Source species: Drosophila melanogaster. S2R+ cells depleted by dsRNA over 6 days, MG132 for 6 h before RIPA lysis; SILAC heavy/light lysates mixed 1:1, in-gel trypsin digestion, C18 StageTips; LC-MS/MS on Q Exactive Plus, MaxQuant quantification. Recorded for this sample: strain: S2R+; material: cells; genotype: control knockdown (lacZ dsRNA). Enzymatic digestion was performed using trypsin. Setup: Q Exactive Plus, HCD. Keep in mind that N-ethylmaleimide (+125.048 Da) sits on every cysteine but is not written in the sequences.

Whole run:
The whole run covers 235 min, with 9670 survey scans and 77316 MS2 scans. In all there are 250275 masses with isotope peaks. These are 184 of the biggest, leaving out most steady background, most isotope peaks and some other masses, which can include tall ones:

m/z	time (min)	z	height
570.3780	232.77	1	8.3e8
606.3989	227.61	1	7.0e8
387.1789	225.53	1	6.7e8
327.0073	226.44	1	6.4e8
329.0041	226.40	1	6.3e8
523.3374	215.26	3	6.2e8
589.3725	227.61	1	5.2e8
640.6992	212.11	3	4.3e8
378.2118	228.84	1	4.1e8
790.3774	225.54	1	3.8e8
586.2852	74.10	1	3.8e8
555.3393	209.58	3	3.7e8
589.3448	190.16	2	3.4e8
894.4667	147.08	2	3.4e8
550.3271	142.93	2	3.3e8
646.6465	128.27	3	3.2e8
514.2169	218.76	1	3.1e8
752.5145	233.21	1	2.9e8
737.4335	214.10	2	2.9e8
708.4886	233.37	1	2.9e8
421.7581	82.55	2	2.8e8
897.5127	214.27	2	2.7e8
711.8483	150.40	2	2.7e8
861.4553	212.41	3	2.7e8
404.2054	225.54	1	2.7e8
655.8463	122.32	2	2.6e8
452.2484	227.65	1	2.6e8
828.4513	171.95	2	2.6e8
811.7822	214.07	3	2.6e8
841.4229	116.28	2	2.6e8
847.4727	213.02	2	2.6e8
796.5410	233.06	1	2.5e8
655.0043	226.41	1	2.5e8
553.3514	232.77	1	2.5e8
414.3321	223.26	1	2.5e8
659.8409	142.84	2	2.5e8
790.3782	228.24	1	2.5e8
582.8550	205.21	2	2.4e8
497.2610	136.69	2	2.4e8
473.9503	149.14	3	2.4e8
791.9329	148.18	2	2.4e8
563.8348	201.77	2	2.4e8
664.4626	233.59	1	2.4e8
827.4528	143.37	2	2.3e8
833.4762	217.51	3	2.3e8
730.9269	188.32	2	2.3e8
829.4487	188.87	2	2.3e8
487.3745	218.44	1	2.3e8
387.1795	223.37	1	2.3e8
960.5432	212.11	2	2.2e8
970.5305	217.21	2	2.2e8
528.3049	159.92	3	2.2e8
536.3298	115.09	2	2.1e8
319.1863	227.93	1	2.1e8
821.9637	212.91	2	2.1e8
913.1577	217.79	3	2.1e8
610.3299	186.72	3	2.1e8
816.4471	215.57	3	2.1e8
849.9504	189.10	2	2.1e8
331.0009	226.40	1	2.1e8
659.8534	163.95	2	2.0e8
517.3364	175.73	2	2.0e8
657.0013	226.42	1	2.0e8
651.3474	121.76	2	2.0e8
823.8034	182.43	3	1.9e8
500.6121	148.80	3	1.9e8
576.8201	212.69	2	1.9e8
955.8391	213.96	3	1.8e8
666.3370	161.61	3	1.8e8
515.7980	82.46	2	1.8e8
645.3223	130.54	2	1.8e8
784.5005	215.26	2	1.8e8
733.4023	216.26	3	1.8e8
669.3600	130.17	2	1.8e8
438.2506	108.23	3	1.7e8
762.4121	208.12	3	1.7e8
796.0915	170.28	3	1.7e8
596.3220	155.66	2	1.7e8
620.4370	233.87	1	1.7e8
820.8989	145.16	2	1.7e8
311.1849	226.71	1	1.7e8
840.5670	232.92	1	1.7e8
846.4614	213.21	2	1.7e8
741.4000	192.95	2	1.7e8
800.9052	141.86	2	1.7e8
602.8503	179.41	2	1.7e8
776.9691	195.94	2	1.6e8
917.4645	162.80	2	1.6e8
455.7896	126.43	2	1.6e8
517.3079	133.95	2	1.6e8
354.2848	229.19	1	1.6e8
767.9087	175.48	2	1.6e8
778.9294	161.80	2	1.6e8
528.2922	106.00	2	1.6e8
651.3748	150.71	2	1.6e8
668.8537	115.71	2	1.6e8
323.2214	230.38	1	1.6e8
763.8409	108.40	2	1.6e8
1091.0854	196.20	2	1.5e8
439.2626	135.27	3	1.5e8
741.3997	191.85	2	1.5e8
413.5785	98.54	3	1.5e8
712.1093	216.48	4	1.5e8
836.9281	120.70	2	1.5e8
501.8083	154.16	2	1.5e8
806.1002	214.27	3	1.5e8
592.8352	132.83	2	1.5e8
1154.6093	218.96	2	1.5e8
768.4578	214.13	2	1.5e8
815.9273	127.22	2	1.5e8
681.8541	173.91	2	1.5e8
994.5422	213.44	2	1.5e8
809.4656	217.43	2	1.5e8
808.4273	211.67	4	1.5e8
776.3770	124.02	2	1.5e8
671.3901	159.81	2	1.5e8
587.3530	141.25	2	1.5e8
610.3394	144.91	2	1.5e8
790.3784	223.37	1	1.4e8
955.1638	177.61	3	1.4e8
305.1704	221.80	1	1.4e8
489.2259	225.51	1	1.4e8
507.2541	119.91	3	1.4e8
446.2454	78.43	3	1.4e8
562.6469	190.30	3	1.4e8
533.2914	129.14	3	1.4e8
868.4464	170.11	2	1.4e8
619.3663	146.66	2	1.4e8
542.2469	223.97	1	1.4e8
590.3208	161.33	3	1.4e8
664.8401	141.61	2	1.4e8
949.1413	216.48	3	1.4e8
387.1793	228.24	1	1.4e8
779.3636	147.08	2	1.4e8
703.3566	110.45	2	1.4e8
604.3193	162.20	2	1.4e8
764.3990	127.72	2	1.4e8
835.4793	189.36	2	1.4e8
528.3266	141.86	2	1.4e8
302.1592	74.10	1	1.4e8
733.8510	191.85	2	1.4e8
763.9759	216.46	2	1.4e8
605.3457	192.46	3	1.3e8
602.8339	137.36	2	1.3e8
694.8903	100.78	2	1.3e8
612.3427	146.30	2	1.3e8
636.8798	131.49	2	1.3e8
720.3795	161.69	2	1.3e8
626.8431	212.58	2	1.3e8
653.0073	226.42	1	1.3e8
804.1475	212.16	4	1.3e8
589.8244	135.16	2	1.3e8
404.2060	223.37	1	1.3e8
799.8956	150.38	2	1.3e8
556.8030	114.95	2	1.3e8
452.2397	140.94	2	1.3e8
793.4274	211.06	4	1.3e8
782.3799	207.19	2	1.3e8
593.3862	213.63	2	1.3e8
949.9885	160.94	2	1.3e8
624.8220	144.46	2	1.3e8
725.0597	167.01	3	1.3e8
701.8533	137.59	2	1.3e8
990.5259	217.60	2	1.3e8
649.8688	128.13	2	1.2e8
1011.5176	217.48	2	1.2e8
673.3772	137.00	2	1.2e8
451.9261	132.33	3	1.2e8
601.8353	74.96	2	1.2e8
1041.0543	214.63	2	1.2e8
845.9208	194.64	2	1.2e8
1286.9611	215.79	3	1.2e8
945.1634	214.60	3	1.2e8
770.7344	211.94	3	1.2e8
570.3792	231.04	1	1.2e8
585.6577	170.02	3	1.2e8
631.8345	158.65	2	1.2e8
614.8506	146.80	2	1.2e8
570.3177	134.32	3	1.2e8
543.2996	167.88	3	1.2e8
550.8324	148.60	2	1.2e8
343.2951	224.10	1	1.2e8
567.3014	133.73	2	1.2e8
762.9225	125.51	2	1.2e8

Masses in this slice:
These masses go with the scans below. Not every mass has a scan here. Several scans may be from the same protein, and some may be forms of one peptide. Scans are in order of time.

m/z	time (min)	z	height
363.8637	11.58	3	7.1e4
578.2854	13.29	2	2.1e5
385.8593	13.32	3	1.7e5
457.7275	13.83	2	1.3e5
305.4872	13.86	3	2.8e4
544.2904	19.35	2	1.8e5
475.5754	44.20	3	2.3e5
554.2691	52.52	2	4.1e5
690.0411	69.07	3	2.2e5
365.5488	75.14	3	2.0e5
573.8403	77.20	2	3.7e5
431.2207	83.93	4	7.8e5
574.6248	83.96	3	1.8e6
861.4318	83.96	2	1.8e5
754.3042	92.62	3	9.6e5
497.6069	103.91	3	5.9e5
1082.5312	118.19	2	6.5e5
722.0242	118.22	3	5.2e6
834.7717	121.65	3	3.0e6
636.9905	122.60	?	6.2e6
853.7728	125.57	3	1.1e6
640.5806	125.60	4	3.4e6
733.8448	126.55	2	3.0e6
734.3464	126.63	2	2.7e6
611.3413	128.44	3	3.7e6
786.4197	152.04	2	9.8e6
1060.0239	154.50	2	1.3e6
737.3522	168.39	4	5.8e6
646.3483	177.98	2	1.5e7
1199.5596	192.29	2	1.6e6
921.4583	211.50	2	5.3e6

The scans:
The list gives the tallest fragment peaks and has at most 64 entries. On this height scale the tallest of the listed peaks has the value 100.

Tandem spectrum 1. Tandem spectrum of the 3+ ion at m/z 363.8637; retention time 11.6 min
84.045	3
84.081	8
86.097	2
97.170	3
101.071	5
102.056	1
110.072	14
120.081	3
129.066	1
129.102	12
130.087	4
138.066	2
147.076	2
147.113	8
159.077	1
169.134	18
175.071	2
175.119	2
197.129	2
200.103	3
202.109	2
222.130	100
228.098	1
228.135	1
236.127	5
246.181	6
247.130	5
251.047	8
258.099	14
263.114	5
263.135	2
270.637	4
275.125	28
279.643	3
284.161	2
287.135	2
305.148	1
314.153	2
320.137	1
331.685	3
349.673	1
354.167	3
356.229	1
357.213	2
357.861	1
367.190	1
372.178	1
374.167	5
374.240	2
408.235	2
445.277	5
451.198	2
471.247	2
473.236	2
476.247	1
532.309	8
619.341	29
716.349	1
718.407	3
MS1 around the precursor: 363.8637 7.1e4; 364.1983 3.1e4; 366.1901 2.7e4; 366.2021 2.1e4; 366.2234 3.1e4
Candidate peptides:
1. HHPVSSAQVK - 0.99
Source protein: Transforming acidic coiled-coil protein D-TACC (tacc, Q9NJH5)
Fragment ions: 84.05 (imm(Q-NH3)), 84.08 (imm(K-NH3)), 101.07 (imm(Q)), 110.07 (imm(H)), 129.10 (y1-H2O), 130.09 (y1-NH3), 138.07 (b2(2+)), 147.11 (y1), 236.13 (b4(2+)), 246.18 (y2), 247.13 (a2), 270.64 (b5-H2O(2+)), 275.13 (b2), 279.64 (b5(2+)), 284.16 (PVS internal), 287.14 (SAQ internal), 314.15 (b6-H2O(2+)), 349.67 (b7-H2O(2+)), 354.17 (b3-H2O), 356.23 (y3-H2O), 357.21 (y3-NH3), 357.86 (precursor-H2O(3+)), 372.18 (b3), 374.17 (SSAQ internal), 374.24 (y3), 408.24 (y8(2+)), 445.28 (y4), 471.25 (b4), 532.31 (y5), 619.34 (y6), 716.35 (b7), 718.41 (y7)

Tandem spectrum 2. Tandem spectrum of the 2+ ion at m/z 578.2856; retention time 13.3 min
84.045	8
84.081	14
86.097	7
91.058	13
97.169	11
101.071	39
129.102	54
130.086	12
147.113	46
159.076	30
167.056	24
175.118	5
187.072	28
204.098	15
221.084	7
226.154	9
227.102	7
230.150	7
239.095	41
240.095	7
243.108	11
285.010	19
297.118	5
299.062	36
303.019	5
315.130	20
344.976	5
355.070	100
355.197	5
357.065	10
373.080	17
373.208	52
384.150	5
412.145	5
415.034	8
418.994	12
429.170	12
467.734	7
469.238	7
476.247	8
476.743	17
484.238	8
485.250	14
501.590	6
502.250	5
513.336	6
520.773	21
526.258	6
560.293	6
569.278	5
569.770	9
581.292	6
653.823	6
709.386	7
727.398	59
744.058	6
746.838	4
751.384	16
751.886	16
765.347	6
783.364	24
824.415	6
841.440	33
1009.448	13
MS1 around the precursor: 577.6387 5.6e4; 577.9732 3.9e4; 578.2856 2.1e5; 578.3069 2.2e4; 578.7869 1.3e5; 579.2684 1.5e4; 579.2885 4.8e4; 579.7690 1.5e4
Candidate peptides:
1. DAQNPKEPEK - 0.99
Source protein: Transforming acidic coiled-coil protein D-TACC (tacc, Q9NJH5)
Fragment ions: 84.05 (imm(E-H2O)), 84.08 (imm(K-NH3)), 101.07 (imm(Q)), 129.10 (y1-H2O), 130.09 (y1-NH3), 147.11 (y1), 159.08 (a2), 187.07 (b2), 226.15 (PK internal), 227.10 (EP internal), 243.11 (QN internal), 297.12 (b3-H2O), 315.13 (b3), 355.20 (y3-H2O), 373.21 (y3), 412.15 (b4-NH3), 429.17 (b4), 469.24 (NPKE internal), 476.25 (y8-H2O(2+)), 476.74 (y8-NH3(2+)), 484.24 (y4-H2O), 485.25 (y8(2+)), 502.25 (y4), 520.77 (y9(2+)), 569.28 (precursor-H2O(2+)), 569.77 (precursor-NH3(2+)), 581.29 (PKEPE internal), 709.39 (y6-H2O), 727.40 (y6), 765.35 (b7-H2O), 783.36 (b7), 824.42 (y7-NH3), 841.44 (y7), 1009.45 (b9)

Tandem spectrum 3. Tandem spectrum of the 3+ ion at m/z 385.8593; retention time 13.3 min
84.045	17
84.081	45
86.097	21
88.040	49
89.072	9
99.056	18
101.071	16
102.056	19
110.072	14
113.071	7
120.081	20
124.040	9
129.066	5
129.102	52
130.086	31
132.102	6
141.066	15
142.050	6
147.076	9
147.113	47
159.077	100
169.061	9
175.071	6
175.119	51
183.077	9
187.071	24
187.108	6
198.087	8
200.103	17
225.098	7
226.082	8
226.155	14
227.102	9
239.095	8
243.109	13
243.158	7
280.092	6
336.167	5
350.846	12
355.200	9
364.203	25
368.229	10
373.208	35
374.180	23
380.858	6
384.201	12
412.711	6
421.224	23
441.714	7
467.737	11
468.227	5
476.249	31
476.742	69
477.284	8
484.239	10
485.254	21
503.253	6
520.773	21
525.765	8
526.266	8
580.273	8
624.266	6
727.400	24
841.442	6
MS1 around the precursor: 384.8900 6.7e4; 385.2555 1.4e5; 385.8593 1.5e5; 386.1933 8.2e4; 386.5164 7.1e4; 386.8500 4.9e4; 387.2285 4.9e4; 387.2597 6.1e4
Same neutral mass as scan 2, in a different charge state and at about the same time. Shared peaks include that scan's b2, y1, y3, y6, y7, y8(2+) and y9(2+).
Candidate peptides:
1. DAQNPKEPEK - 0.99
Source protein: Transforming acidic coiled-coil protein D-TACC (tacc, Q9NJH5)
Fragment ions: 84.05 (imm(E-H2O)), 84.08 (imm(K-NH3)), 88.04 (a1), 101.07 (imm(Q)), 102.06 (imm(E)), 129.10 (y1-H2O), 130.09 (y1-NH3), 147.11 (y1), 159.08 (a2), 169.06 (b2-H2O), 187.07 (b2), 187.11 (y3(2+)), 200.10 (AQ internal), 226.16 (PK internal), 227.10 (EP internal), 243.11 (QN internal), 355.20 (y3-H2O), 364.20 (y6(2+)), 373.21 (y3), 412.71 (y7-NH3(2+)), 421.22 (y7(2+)), 476.25 (y8-H2O(2+)), 476.74 (y8-NH3(2+)), 484.24 (y4-H2O), 485.25 (y8(2+)), 520.77 (y9(2+)), 727.40 (y6), 841.44 (y7)

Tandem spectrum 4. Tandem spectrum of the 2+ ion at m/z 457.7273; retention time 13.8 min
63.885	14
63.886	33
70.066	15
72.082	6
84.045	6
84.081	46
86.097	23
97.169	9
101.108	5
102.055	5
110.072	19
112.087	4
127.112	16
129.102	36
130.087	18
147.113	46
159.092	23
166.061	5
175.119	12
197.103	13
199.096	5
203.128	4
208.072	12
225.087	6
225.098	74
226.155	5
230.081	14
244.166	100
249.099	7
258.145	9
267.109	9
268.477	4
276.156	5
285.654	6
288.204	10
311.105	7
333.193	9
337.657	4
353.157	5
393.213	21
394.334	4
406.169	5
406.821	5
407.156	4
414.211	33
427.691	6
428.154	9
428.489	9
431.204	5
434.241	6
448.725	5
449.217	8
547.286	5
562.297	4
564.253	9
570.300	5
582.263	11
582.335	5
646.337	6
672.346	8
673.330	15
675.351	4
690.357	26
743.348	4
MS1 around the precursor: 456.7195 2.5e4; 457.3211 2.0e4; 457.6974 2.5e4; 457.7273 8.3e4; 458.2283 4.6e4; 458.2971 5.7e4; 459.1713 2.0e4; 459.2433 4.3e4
Candidate peptides:
1. SHQQTWK - 0.99
Source protein: Transforming acidic coiled-coil protein D-TACC (tacc, Q9NJH5)
Fragment ions: 84.05 (imm(Q-NH3)), 84.08 (imm(K-NH3)), 101.11 (imm(K)), 110.07 (imm(H)), 129.10 (y1-H2O), 130.09 (y1-NH3), 147.11 (y1), 159.09 (imm(W)), 197.10 (a2), 225.10 (b2), 333.19 (y2), 353.16 (b3), 414.21 (y6(2+)), 434.24 (y3), 448.73 (precursor-H2O(2+)), 449.22 (precursor-NH3(2+)), 562.30 (y4), 564.25 (b5-H2O), 582.26 (b5), 672.35 (y5-H2O), 673.33 (y5-NH3), 690.36 (y5)

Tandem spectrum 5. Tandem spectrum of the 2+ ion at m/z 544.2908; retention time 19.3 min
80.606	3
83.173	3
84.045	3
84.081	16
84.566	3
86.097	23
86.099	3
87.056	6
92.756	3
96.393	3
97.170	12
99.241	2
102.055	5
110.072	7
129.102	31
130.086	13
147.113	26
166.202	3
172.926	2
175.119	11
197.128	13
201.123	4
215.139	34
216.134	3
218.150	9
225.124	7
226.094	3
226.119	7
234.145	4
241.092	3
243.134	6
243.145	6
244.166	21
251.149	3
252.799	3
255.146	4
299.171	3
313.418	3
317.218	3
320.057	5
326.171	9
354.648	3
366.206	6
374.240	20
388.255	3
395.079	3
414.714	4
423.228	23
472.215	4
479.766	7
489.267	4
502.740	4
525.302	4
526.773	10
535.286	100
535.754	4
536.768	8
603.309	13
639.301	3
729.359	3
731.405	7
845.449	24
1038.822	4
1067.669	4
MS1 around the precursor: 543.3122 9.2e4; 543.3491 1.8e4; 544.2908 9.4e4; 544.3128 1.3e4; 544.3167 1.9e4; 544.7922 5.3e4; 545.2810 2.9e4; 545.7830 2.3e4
Candidate peptides:
1. EINKNDGGIK - 0.99
Source protein: Transforming acidic coiled-coil protein D-TACC (tacc, Q9NJH5)
Fragment ions: 84.05 (imm(E-H2O)), 84.08 (imm(K-NH3)), 86.10 (imm(L/I)), 87.06 (imm(N)), 102.06 (a1), 129.10 (y1-H2O), 130.09 (y1-NH3), 147.11 (y1), 215.14 (a2), 225.12 (b2-H2O), 243.13 (b2), 243.15 (NK internal), 317.22 (y3), 366.21 (y7(2+)), 374.24 (y4), 414.71 (y8-NH3(2+)), 423.23 (y8(2+)), 472.22 (NKND internal), 479.77 (y9(2+)), 489.27 (y5), 535.29 (precursor-H2O(2+)), 603.31 (y6), 731.41 (y7), 845.45 (y8)

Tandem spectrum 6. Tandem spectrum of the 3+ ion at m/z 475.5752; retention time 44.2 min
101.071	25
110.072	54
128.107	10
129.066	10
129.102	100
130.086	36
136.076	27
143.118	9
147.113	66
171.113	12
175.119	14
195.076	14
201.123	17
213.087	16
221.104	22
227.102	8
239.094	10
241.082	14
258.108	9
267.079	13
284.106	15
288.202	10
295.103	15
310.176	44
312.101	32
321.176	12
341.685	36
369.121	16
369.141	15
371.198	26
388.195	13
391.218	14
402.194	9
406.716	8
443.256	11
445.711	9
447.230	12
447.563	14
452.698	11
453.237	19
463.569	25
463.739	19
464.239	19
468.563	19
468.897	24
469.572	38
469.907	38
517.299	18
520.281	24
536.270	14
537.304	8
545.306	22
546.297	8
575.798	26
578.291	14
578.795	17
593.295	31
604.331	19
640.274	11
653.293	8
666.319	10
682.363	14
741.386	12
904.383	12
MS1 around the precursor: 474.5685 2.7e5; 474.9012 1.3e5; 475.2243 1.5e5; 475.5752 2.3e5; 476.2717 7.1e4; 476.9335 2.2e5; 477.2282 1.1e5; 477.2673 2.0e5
Candidate peptides:
1. QEQINAHSPVSSK - 0.99
Source protein: Transforming acidic coiled-coil protein D-TACC (tacc, Q9NJH5)
Fragment ions: 101.07 (a1), 110.07 (imm(H)), 129.10 (y1-H2O), 130.09 (y1-NH3), 147.11 (y1), 241.08 (b2-NH3), 258.11 (b2), 321.18 (y3), 369.14 (b3-NH3), 371.20 (y7(2+)), 402.19 (b7-H2O(2+)), 406.72 (y8(2+)), 445.71 (b8-H2O(2+)), 463.74 (y9(2+)), 464.24 (y9(2+) iso1), 469.57 (precursor-H2O(3+)), 469.91 (precursor-H2O(3+) iso1), 517.30 (y5), 520.28 (y10(2+)), 575.80 (y11-NH3(2+)), 604.33 (y6), 666.32 (b6-H2O), 741.39 (y7)

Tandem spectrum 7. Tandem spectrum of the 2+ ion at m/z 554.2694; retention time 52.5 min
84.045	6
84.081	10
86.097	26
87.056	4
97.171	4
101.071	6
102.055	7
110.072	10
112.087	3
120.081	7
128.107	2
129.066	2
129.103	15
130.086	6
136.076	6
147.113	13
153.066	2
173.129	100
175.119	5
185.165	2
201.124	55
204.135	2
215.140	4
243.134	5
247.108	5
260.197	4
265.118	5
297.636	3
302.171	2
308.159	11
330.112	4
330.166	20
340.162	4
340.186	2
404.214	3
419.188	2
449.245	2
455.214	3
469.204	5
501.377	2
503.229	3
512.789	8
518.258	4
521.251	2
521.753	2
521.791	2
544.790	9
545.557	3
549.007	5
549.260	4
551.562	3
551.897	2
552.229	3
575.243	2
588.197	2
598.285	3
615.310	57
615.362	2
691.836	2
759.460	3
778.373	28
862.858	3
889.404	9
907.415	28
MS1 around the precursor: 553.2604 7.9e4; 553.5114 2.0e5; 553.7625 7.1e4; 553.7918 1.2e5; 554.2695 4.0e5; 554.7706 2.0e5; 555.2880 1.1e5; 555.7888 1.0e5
Candidate peptides:
1. SLEYPNQEK - 0.99
Source protein: Transforming acidic coiled-coil protein D-TACC (tacc, Q9NJH5)
Fragment ions: 84.05 (imm(E-H2O)), 84.08 (imm(K-NH3)), 86.10 (imm(L/I)), 87.06 (imm(N)), 101.07 (imm(Q)), 102.06 (imm(E)), 129.10 (y1-H2O), 130.09 (y1-NH3), 136.08 (imm(Y)), 147.11 (y1), 173.13 (a2), 201.12 (b2), 215.14 (LE-CO internal), 243.13 (LE internal), 302.17 (a3), 308.16 (y5(2+)), 330.17 (b3), 340.16 (PNQ internal), 404.21 (y3), 469.20 (PNQE internal), 518.26 (y4), 598.29 (y5-NH3), 615.31 (y5), 778.37 (y6), 889.40 (y7-H2O), 907.42 (y7)

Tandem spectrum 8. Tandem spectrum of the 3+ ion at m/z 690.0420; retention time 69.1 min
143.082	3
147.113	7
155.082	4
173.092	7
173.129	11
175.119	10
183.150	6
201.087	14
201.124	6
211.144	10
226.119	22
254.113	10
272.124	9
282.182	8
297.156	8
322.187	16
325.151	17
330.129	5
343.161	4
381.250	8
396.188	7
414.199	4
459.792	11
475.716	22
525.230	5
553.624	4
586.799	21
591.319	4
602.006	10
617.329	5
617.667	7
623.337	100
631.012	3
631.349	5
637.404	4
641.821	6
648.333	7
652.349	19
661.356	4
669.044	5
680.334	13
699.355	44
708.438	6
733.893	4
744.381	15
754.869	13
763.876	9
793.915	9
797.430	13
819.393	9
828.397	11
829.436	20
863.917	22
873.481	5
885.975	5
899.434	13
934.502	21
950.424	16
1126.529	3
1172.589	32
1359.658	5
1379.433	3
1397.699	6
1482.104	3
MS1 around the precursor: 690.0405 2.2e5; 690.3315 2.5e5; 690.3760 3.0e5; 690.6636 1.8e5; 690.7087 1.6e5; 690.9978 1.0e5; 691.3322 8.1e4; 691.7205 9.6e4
Candidate peptides:
1. LSPLAVKPSPKPTSM[+15.9949]DQQK - 0.90
Source protein: Transforming acidic coiled-coil protein D-TACC (tacc, Q9NJH5)
Fragment ions: 147.11 (y1), 173.13 (a2), 201.12 (b2), 282.18 (PLA internal), 381.25 (PLAV internal), 475.72 (y8(2+)), 623.34 (y17(3+)), 648.33 (y12-CH4SO(2+)), 652.35 (y18(3+)), 680.33 (y12(2+)), 744.38 (y13(2+)), 793.92 (y14(2+)), 797.43 (y15-CH4SO(2+)), 829.44 (y15(2+)), 885.98 (y16(2+)), 934.50 (y17(2+)), 950.42 (y8), 1359.66 (y12)
Apparently also in the isolation window: EAAAAEEPQPSDEGDVVAKR, 3+, precursor 690.33. Ions: 175.12 (y1), 201.09 (b2), 272.12 (b3), 343.16 (b4), 414.20 (b5), 873.48 (y8), 1172.59 (y11), 1397.70 (y13)

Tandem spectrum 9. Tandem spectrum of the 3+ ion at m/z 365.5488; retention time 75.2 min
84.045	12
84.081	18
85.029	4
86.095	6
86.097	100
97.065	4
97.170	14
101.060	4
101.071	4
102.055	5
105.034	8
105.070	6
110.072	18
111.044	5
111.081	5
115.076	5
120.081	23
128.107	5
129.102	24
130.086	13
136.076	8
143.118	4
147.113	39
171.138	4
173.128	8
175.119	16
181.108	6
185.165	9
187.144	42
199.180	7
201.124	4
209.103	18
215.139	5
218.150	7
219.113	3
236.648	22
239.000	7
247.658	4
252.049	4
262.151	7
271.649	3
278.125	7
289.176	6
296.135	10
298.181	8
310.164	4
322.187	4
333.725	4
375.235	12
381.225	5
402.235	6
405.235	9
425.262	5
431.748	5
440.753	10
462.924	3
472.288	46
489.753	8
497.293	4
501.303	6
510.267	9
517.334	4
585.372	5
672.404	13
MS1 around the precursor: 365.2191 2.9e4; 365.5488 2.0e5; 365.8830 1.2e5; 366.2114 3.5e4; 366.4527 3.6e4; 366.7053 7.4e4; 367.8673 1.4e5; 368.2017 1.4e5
Candidate peptides:
1. TIAHSIPLSR - 0.99
Source protein: LD24308p (orion, Q9W3M4)
Fragment ions: 86.10 (imm(L/I)), 110.07 (imm(H)), 173.13 (SI-CO internal), 175.12 (y1), 181.11 (AH-CO internal), 187.14 (a2), 201.12 (SI internal), 209.10 (AH internal), 215.14 (b2), 236.65 (y4(2+)), 262.15 (y2), 278.13 (AHS-H2O internal), 296.14 (AHS internal), 322.19 (IAH internal), 375.24 (y3), 405.24 (y7(2+)), 431.75 (y8-H2O(2+)), 440.75 (y8(2+)), 472.29 (y4), 497.29 (y9(2+)), 510.27 (b5), 585.37 (y5), 672.40 (y6)

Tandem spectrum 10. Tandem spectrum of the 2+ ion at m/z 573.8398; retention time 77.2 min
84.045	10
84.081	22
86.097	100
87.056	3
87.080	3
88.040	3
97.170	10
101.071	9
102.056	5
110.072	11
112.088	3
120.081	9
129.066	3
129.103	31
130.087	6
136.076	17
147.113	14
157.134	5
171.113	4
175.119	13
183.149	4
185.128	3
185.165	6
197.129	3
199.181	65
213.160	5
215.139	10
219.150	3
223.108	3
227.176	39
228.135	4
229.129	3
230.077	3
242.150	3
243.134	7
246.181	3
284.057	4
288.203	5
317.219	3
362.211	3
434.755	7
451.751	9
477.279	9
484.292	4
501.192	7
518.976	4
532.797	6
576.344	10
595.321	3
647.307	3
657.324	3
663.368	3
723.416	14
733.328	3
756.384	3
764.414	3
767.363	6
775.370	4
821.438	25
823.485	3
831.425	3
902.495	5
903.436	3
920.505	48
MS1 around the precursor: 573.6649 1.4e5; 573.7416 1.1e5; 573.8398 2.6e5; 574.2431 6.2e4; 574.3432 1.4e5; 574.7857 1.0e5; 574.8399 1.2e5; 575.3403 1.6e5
Candidate peptides:
1. IIVGTSSATAVK - 0.99
Source protein: Retinoblastoma-binding protein 5 homolog (Rbbp5, Q9VPH8)
Fragment ions: 84.08 (imm(K-NH3)), 86.10 (imm(L/I)), 129.10 (y1-H2O), 130.09 (y1-NH3), 147.11 (y1), 171.11 (AV internal), 185.17 (IV-CO internal), 199.18 (a2), 213.16 (IV internal), 227.18 (b2), 246.18 (y2), 317.22 (y3), 451.75 (y10-H2O(2+)), 663.37 (y7), 764.41 (y8), 821.44 (y9), 902.50 (y10-H2O), 920.51 (y10)

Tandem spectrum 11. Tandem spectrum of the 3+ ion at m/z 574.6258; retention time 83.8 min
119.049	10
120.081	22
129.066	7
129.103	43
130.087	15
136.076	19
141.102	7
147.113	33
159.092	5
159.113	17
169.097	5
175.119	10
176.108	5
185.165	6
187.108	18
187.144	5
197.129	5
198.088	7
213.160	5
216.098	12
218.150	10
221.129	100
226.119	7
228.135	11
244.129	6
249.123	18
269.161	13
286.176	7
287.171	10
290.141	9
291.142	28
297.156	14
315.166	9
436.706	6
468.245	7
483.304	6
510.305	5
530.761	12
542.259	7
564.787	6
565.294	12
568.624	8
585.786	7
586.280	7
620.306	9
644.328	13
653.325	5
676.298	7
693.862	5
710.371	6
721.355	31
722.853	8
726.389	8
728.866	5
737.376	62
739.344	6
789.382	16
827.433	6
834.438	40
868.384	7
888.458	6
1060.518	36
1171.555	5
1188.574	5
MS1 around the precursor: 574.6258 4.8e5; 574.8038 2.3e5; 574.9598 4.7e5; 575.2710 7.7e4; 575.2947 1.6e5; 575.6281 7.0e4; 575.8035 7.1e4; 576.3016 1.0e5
Candidate peptides:
1. TFSVVQPTKEEEEAK - 0.98
Source protein: Transforming acidic coiled-coil protein D-TACC (tacc, Q9NJH5)
Fragment ions: 120.08 (imm(F)), 129.10 (y1-H2O), 130.09 (y1-NH3), 147.11 (y1), 159.11 (SV-CO internal), 169.10 (SV-H2O internal), 187.11 (SV internal), 218.15 (y2), 221.13 (a2), 226.12 (QP internal), 228.14 (VQ internal), 249.12 (b2), 286.18 (SVV internal), 530.76 (y9(2+)), 568.62 (precursor-H2O(3+)), 585.79 (y10-H2O(2+)), 586.28 (y10-NH3(2+)), 644.33 (y11(2+)), 693.86 (y12(2+)), 728.87 (y13-NH3(2+)), 737.38 (y13(2+)), 1060.52 (y9), 1171.56 (y10-NH3), 1188.57 (y10)

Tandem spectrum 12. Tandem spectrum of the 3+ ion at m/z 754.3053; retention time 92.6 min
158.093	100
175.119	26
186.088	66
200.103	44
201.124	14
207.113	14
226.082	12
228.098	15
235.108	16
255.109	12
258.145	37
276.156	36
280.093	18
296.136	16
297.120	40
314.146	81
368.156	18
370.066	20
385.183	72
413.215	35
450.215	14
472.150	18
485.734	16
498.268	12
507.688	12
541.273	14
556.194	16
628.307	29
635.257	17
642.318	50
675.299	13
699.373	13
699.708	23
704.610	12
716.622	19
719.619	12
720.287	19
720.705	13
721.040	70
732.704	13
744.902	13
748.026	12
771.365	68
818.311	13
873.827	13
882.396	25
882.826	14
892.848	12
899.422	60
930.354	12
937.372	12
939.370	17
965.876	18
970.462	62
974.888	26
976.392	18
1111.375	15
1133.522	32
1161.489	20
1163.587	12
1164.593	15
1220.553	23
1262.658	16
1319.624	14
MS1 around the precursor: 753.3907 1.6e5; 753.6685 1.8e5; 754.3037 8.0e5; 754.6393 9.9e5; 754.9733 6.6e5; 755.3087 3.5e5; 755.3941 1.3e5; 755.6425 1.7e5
Candidate peptides: unidentified

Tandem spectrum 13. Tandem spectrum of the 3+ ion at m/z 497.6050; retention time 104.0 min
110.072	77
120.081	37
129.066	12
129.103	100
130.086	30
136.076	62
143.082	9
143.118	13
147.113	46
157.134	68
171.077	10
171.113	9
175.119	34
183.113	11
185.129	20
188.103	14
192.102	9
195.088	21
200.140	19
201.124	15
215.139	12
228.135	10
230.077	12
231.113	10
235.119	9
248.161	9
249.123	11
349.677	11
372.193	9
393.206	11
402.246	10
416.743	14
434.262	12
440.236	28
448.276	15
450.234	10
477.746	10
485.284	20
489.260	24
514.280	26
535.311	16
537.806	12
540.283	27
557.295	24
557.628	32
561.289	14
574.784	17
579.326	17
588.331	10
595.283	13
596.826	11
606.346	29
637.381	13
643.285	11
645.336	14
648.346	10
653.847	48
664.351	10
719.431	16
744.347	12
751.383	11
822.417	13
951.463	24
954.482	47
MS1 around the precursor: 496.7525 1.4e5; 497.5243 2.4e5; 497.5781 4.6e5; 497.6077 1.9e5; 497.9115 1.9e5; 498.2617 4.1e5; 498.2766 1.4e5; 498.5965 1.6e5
Candidate peptides:
1. ALNLKEASSELSTK - 0.99
Source protein: Transforming acidic coiled-coil protein D-TACC (tacc, Q9NJH5)
Fragment ions: 129.10 (y1-H2O), 130.09 (y1-NH3), 147.11 (y1), 157.13 (a2), 185.13 (b2), 248.16 (y2), 448.28 (y4), 540.28 (y10(2+)), 596.83 (y11(2+)), 645.34 (y12-NH3(2+)), 653.85 (y12(2+)), 664.35 (y6), 751.38 (y7), 822.42 (y8), 951.46 (y9)

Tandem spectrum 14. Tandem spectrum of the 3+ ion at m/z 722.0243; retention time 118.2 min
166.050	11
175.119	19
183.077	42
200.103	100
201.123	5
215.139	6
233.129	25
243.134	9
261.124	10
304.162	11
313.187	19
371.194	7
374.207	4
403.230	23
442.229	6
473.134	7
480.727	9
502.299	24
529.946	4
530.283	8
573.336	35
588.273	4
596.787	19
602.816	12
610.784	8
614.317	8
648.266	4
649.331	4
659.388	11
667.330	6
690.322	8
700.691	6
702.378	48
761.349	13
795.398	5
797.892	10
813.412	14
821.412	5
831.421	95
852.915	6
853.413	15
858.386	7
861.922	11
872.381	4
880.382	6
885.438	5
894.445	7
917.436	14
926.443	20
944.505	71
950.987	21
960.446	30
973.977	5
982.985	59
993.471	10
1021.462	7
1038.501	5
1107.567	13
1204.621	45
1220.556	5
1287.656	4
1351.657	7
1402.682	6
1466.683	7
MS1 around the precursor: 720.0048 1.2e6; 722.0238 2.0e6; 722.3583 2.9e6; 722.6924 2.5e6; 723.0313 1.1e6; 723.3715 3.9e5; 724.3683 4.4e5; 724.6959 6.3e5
Candidate peptides:
1. AQLEQKDM[+15.9949]PYLEEAVVER - 0.99
Source protein: Transforming acidic coiled-coil protein D-TACC (tacc, Q9NJH5)
Fragment ions: 175.12 (y1), 183.08 (b2-NH3), 200.10 (b2), 215.14 (LE-CO internal), 233.13 (PY-CO internal), 243.13 (LE internal), 261.12 (PY internal), 304.16 (y2), 313.19 (b3), 371.19 (QLE internal), 374.21 (PYL internal), 403.23 (y3), 442.23 (b4), 480.73 (b8(2+)), 502.30 (y4), 573.34 (y5), 602.82 (y10(2+)), 610.78 (b10(2+)), 667.33 (b11(2+)), 700.69 (precursor-CH4SO(3+)), 702.38 (y6), 795.40 (b7-H2O), 797.89 (y13(2+)), 813.41 (b7), 831.42 (y7), 852.92 (y14-H2O(2+)), 853.41 (y14-NH3(2+)), 861.92 (y14(2+)), 894.45 (y15-CH4SO(2+)), 917.44 (y15-H2O(2+)), 926.44 (y15(2+)), 944.51 (y8), 950.99 (y16-CH4SO(2+)), 960.45 (b8), 973.98 (y16-H2O(2+)), 982.99 (y16(2+)), 1038.50 (y17-NH3(2+)), 1107.57 (y9), 1204.62 (y10), 1220.56 (b10), 1287.66 (y11-CH4SO), 1351.66 (y11), 1402.68 (y12-CH4SO), 1466.68 (y12)

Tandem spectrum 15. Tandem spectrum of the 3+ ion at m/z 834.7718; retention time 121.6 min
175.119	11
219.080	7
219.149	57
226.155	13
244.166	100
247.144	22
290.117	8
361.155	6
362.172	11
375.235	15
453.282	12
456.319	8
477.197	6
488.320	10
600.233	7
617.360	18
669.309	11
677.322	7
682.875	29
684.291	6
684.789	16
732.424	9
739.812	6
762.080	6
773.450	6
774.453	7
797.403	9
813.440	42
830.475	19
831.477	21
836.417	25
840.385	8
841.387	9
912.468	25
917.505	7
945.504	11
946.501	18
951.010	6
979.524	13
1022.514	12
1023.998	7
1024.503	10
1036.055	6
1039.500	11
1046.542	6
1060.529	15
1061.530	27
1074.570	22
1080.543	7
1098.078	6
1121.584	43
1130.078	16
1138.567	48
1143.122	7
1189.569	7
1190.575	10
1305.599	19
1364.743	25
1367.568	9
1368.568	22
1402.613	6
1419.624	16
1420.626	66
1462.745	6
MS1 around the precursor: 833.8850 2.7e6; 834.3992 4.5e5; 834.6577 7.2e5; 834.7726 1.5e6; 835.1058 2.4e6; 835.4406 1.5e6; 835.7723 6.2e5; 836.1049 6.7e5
Candidate peptides:
1. AM[+15.9949]AAALGHQTAVPGGLKPEDDLVPK - 0.99
Source protein: Transforming acidic coiled-coil protein D-TACC (tacc, Q9NJH5)
Fragment ions: 219.08 (b2), 226.16 (y2-H2O), 244.17 (y2), 290.12 (b3), 361.16 (b4), 453.28 (PGGLK internal), 456.32 (y4), 669.31 (PEDDLV internal), 682.88 (y13(2+)), 762.08 (y23(3+)), 797.40 (y7-H2O), 813.44 (precursor-CH4SO(3+)), 912.47 (y8), 951.01 (y18(2+)), 979.52 (y19(2+)), 1024.00 (b21(2+)), 1024.50 (b21(2+) iso1), 1036.06 (y20(2+)), 1039.50 (b11), 1074.57 (b12-CH4SO), 1080.54 (b22(2+)), 1130.08 (b23(2+)), 1138.57 (b12), 1364.74 (y13), 1462.75 (b16)
Apparently also in the isolation window: FVDDEDDGGVELTVR, 2+, precursor 833.38. Ions: 175.12 (y1), 247.14 (b2), 362.17 (b3), 375.24 (y3), 477.20 (b4), 488.32 (y4), 617.36 (y5), 773.45 (y7), 830.48 (y8), 945.50 (y9), 1060.53 (y10), 1189.57 (y11), 1419.62 (y13)

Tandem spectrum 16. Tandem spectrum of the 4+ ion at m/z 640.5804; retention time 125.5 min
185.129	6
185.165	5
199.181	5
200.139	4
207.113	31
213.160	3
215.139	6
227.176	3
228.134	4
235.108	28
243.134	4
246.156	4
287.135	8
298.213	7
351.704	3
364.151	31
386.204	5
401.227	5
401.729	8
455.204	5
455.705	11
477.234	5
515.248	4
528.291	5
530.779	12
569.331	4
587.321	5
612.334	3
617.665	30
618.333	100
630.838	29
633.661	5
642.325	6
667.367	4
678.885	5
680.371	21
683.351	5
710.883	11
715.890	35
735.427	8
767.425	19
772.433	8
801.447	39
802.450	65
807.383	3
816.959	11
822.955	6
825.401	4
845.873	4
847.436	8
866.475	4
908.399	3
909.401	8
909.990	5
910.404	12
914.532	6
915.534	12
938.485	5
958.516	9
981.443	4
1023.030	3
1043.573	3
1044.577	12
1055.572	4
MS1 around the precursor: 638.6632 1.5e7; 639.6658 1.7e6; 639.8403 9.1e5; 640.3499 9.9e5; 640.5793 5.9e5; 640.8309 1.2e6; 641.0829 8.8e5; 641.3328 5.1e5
Candidate peptides:
1. GTENIEPSSTLAVSLGSVDDKQRR - 0.99
Source protein: Transforming acidic coiled-coil protein D-TACC (tacc, Q9NJH5)
Fragment ions: 351.70 (y5(2+)), 515.25 (b5), 530.78 (y9(2+)), 587.32 (y10(2+)), 630.84 (y11(2+)), 680.37 (y12(2+)), 715.89 (y13(2+)), 772.43 (y14(2+)), 822.96 (y15(2+)), 866.48 (y16(2+)), 909.99 (y17(2+)), 958.52 (y18(2+)), 1023.03 (y19(2+))

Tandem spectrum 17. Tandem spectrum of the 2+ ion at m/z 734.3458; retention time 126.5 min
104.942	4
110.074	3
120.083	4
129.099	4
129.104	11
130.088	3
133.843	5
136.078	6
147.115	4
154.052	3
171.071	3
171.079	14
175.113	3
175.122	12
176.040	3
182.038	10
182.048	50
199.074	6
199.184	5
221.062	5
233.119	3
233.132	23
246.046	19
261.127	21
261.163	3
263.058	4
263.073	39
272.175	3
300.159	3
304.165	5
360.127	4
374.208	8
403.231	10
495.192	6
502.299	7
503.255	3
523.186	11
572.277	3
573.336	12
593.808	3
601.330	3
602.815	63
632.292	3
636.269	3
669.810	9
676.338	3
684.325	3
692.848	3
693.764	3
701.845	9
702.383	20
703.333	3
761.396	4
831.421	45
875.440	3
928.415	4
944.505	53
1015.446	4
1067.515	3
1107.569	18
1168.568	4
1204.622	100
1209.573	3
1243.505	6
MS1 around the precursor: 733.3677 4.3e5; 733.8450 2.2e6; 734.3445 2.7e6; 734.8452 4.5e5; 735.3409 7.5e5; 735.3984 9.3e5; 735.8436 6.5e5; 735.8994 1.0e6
Candidate peptides:
1. DM[+15.9949]PYLEEAVVER isolated at M+1 - 0.99
Source protein: Transforming acidic coiled-coil protein D-TACC (tacc, Q9NJH5)
Fragment ions: 136.08 (imm(Y)), 175.12 (y1), 263.07 (b2), 304.17 (y2), 360.13 (b3), 374.21 (PYL internal), 403.23 (y3), 495.19 (a4), 502.30 (y4), 523.19 (b4), 573.34 (y5), 593.81 (y10-H2O(2+)), 602.82 (y10(2+)), 632.29 (PYLEE internal), 636.27 (b5), 676.34 (y11(2+)), 701.85 (precursor-CH4SO(2+)), 702.38 (y6), 703.33 (PYLEEA internal), 831.42 (y7), 944.51 (y8), 1107.57 (y9), 1204.62 (y10)

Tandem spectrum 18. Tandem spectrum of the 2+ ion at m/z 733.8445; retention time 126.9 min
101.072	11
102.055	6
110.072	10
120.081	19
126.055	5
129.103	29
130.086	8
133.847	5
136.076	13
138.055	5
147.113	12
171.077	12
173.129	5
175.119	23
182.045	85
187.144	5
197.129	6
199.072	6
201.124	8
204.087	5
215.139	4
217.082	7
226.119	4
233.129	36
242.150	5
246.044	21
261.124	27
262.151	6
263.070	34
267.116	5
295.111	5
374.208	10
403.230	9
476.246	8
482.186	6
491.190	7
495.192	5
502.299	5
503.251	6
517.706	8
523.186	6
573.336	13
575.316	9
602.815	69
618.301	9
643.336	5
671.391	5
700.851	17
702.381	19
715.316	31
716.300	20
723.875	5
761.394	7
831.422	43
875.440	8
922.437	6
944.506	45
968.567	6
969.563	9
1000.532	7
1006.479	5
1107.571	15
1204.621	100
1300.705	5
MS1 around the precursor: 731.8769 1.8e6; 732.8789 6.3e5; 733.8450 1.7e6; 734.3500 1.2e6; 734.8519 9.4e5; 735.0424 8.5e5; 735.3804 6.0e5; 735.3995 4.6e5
Relative to scan 14, this peptide measures about 697.38 Da lighter. Shared peaks include that scan's y4, y5, y6, y7, y8, y9, y10 and y10(2+). Shifted by that mass: scan 14's b8 to 263.07 (b2 here), b10 to 523.19 (b4 here).
Candidate peptides:
1. DM[+15.9949]PYLEEAVVER - 0.99
Source protein: Transforming acidic coiled-coil protein D-TACC (tacc, Q9NJH5)
Fragment ions: 102.06 (imm(E)), 136.08 (imm(Y)), 175.12 (y1), 199.07 (b2-CH4SO), 233.13 (PY-CO internal), 261.12 (PY internal), 263.07 (b2), 374.21 (PYL internal), 403.23 (y3), 495.19 (a4), 502.30 (y4), 503.25 (PYLE internal), 523.19 (b4), 573.34 (y5), 602.82 (y10(2+)), 702.38 (y6), 831.42 (y7), 944.51 (y8), 1107.57 (y9), 1204.62 (y10)

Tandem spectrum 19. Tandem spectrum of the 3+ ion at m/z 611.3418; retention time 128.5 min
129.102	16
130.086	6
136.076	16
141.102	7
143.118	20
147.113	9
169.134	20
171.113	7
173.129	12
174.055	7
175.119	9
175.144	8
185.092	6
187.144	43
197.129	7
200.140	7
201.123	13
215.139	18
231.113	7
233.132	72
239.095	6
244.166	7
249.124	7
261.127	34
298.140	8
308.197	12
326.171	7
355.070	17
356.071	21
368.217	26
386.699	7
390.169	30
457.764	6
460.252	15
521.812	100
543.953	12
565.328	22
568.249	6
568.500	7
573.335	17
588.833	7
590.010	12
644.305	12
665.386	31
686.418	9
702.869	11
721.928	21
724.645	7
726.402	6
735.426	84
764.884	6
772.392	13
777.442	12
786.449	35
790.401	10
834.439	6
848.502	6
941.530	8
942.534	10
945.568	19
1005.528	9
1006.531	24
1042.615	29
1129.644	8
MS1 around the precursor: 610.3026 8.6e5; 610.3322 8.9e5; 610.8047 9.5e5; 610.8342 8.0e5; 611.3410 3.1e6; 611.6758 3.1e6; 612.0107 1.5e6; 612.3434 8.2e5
Candidate peptides:
1. M[+15.9949]IELSLSPPIPTHRPK - 0.99
Source protein: Transforming acidic coiled-coil protein D-TACC (tacc, Q9NJH5)
Fragment ions: 129.10 (y1-H2O), 130.09 (y1-NH3), 147.11 (y1), 173.13 (LS-CO internal), 185.09 (SP internal), 197.13 (b2-CH4SO), 201.12 (LS internal), 233.13 (a2), 244.17 (y2), 261.13 (b2), 308.20 (PPI internal), 326.17 (b3-CH4SO), 368.22 (y6(2+)), 390.17 (b3), 521.81 (y9(2+)), 565.33 (y10(2+)), 590.01 (precursor-CH4SO(3+)), 665.39 (y12(2+)), 721.93 (y13(2+)), 726.40 (b7-CH4SO), 735.43 (y6), 772.39 (b7-H2O), 777.44 (y14-H2O(2+)), 786.45 (y14(2+)), 790.40 (b7), 848.50 (y7), 945.57 (y8), 1042.62 (y9), 1129.64 (y10)

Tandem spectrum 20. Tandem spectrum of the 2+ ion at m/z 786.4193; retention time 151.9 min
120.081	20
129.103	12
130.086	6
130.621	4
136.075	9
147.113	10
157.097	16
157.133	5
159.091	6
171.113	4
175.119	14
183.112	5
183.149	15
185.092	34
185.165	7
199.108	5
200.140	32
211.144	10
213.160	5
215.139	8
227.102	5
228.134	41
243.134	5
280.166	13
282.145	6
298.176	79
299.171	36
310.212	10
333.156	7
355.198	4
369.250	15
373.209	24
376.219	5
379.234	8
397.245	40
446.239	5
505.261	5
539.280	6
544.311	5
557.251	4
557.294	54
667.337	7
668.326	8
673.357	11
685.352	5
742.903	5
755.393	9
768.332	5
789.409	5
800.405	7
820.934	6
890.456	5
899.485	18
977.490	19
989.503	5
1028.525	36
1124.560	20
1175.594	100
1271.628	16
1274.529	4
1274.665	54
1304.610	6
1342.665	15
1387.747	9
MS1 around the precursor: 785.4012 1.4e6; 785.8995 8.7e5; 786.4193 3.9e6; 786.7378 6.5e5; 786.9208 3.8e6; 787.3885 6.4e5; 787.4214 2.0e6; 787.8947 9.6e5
Candidate peptides:
1. SPIVFELTQPSPEK - 0.99
Source protein: Transforming acidic coiled-coil protein D-TACC (tacc, Q9NJH5)
Fragment ions: 120.08 (imm(F)), 129.10 (y1-H2O), 130.09 (y1-NH3), 147.11 (y1), 157.10 (a2), 183.15 (PI-CO internal), 185.09 (b2), 185.17 (IV-CO internal), 199.11 (PE-CO internal), 211.14 (PI internal), 213.16 (IV internal), 215.14 (LT internal), 227.10 (PE internal), 243.13 (EL internal), 280.17 (b3-H2O), 282.15 (PSP internal), 298.18 (b3), 310.21 (PIV internal), 355.20 (y3-H2O), 369.25 (a4), 373.21 (y3), 379.23 (b4-H2O), 397.25 (b4), 539.28 (y5-H2O), 544.31 (b5), 557.29 (y5), 667.34 (y6-H2O), 668.33 (y6-NH3), 673.36 (b6), 685.35 (y6), 742.90 (y13(2+)), 899.49 (y8), 1028.53 (y9), 1175.59 (y10), 1274.67 (y11), 1387.75 (y12)

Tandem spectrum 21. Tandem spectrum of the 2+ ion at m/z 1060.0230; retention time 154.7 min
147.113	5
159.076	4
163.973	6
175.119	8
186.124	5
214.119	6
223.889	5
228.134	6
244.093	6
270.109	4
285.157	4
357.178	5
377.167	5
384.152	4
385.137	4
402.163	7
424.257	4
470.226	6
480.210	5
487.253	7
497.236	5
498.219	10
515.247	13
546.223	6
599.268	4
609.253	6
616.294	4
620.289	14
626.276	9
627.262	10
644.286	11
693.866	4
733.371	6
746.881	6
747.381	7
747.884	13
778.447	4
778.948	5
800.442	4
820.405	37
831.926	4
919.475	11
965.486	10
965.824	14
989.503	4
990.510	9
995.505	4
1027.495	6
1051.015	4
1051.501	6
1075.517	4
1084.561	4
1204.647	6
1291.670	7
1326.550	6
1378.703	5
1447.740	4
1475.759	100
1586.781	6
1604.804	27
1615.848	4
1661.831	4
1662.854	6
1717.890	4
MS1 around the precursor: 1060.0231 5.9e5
Candidate peptides:
1. GTENIEPSSTLAVSLGSVDDK - 0.99
Source protein: Transforming acidic coiled-coil protein D-TACC (tacc, Q9NJH5)
Fragment ions: 147.11 (y1), 159.08 (b2), 228.13 (NI internal), 244.09 (EN internal), 270.11 (b3-H2O), 357.18 (ENI internal), 377.17 (y3), 384.15 (b4-H2O), 385.14 (b4-NH3), 402.16 (b4), 487.25 (a5), 497.24 (b5-H2O), 498.22 (b5-NH3), 515.25 (b5), 616.29 (a6), 620.29 (y6), 626.28 (b6-H2O), 627.26 (b6-NH3), 644.29 (b6), 733.37 (y7), 820.41 (y8), 919.48 (y9), 990.51 (y10), 1051.02 (precursor-H2O(2+)), 1051.50 (precursor-NH3(2+)), 1204.65 (y12), 1291.67 (y13), 1378.70 (y14), 1475.76 (y15), 1586.78 (y16-H2O), 1604.80 (y16), 1717.89 (y17)

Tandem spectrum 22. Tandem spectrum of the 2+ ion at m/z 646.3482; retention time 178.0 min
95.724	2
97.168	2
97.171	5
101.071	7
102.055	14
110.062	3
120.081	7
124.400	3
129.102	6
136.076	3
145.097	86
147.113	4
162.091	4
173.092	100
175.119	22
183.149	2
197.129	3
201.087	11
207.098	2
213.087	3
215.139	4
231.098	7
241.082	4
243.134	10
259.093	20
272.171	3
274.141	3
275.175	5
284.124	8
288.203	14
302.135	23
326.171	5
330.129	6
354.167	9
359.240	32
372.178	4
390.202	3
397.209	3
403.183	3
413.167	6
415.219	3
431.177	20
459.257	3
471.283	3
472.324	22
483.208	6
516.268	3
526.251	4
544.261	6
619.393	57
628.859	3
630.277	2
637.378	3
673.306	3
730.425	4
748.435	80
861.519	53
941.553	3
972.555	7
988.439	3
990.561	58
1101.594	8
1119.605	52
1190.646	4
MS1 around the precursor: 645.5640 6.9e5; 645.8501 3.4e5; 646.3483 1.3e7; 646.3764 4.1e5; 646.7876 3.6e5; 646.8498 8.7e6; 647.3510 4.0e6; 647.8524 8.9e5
Candidate peptides:
1. TAEELEFLALR - 0.99
Source protein: Transforming acidic coiled-coil protein D-TACC (tacc, Q9NJH5)
Fragment ions: 102.06 (imm(E)), 120.08 (imm(F)), 145.10 (a2), 173.09 (b2), 175.12 (y1), 201.09 (AE internal), 215.14 (EL-CO internal), 231.10 (EE-CO internal), 241.08 (EE-H2O internal), 243.13 (EL internal), 259.09 (EE internal), 274.14 (a3), 284.12 (b3-H2O), 288.20 (y2), 302.14 (b3), 330.13 (AEE internal), 354.17 (EEL-H2O internal), 359.24 (y3), 372.18 (EEL internal), 390.20 (LEF internal), 403.18 (a4), 413.17 (b4-H2O), 431.18 (b4), 472.32 (y4), 516.27 (a5), 526.25 (b5-H2O), 544.26 (b5), 619.39 (y5), 673.31 (b6), 730.43 (y6-H2O), 748.44 (y6), 861.52 (y7), 972.56 (y8-H2O), 990.56 (y8), 1101.59 (y9-H2O), 1119.61 (y9), 1190.65 (y10)

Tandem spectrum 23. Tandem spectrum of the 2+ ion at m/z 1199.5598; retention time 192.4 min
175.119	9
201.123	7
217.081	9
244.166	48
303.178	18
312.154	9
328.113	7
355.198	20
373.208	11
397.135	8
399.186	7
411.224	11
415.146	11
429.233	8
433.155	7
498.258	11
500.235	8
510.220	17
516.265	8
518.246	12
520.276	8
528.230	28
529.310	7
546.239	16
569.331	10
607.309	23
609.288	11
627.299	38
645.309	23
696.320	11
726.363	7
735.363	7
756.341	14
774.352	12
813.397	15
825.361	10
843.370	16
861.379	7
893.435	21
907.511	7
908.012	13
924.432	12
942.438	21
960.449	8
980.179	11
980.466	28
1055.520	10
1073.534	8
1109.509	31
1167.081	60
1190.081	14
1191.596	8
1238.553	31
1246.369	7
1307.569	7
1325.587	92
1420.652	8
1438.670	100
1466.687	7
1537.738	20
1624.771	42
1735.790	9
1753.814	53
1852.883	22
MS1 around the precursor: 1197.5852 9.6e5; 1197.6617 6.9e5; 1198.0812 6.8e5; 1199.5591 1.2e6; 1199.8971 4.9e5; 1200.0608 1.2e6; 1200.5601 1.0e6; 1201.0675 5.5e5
Candidate peptides:
1. ESESLVESVLSEESGTQSFEPK - 0.99
Source protein: Transforming acidic coiled-coil protein D-TACC (tacc, Q9NJH5)
Fragment ions: 201.12 (SL internal), 217.08 (b2), 244.17 (y2), 328.11 (b3-H2O), 355.20 (y3-H2O), 373.21 (y3), 415.15 (b4-H2O), 429.23 (ESLV internal), 433.16 (b4), 518.25 (a5), 520.28 (y4), 528.23 (b5-H2O), 546.24 (b5), 607.31 (y5), 627.30 (b6-H2O), 645.31 (b6), 735.36 (y6), 756.34 (b7-H2O), 774.35 (b7), 843.37 (b8-H2O), 861.38 (b8), 893.44 (y8), 942.44 (b9-H2O), 960.45 (b9), 980.47 (y9), 1055.52 (b10-H2O), 1073.53 (b10), 1109.51 (y10), 1238.55 (y11), 1307.57 (y12-H2O), 1325.59 (y12), 1420.65 (y13-H2O), 1438.67 (y13), 1537.74 (y14), 1624.77 (y15), 1735.79 (y16-H2O), 1753.81 (y16), 1852.88 (y17)

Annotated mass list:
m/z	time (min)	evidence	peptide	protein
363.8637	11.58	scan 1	HHPVSSAQVK	tacc
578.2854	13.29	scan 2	DAQNPKEPEK	tacc
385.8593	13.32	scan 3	DAQNPKEPEK	tacc
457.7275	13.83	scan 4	SHQQTWK	tacc
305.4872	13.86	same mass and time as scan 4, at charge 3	SHQQTWK	tacc
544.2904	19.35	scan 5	EINKNDGGIK	tacc
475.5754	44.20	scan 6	QEQINAHSPVSSK	tacc
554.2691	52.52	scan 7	SLEYPNQEK	tacc
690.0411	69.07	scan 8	LSPLAVKPSPKPTSM[+15.9949]DQQK	tacc
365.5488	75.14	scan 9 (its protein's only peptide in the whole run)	TIAHSIPLSR	orion (rests on one peptide)
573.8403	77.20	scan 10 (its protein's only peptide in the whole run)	IIVGTSSATAVK	Rbbp5 (rests on one peptide)
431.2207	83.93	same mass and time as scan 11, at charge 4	TFSVVQPTKEEEEAK	tacc
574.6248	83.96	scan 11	TFSVVQPTKEEEEAK	tacc
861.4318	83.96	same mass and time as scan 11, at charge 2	TFSVVQPTKEEEEAK	tacc
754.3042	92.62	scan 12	unlabelled	-
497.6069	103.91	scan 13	ALNLKEASSELSTK	tacc
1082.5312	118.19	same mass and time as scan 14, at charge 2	AQLEQKDM[+15.9949]PYLEEAVVER	tacc
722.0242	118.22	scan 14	AQLEQKDM[+15.9949]PYLEEAVVER	tacc
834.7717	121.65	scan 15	AM[+15.9949]AAALGHQTAVPGGLKPEDDLVPK	tacc
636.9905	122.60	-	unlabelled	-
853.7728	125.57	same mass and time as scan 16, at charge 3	GTENIEPSSTLAVSLGSVDDKQRR	tacc
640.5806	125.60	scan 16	GTENIEPSSTLAVSLGSVDDKQRR	tacc
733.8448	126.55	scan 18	DM[+15.9949]PYLEEAVVER	tacc
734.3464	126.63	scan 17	DM[+15.9949]PYLEEAVVER isolated at M+1	tacc
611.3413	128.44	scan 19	M[+15.9949]IELSLSPPIPTHRPK	tacc
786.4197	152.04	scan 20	SPIVFELTQPSPEK	tacc
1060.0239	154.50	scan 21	GTENIEPSSTLAVSLGSVDDK	tacc
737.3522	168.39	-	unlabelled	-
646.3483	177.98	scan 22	TAEELEFLALR	tacc
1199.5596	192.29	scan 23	ESESLVESVLSEESGTQSFEPK	tacc
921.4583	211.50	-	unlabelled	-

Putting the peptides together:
- Scans 1, 2, 3, 4, 5, 6, 7, 8, 11, 13, 14, 15, 16, 17, 18, 19, 20, 21, 22 and 23: 18 peptides of Transforming acidic coiled-coil protein D-TACC (tacc, Q9NJH5). These scans cover residues 22-75, 242-263, 295-328, 332-340, 399-411, 468-494, 567-584, 599-612, 646-684 and 738-744 of its 1226 residues.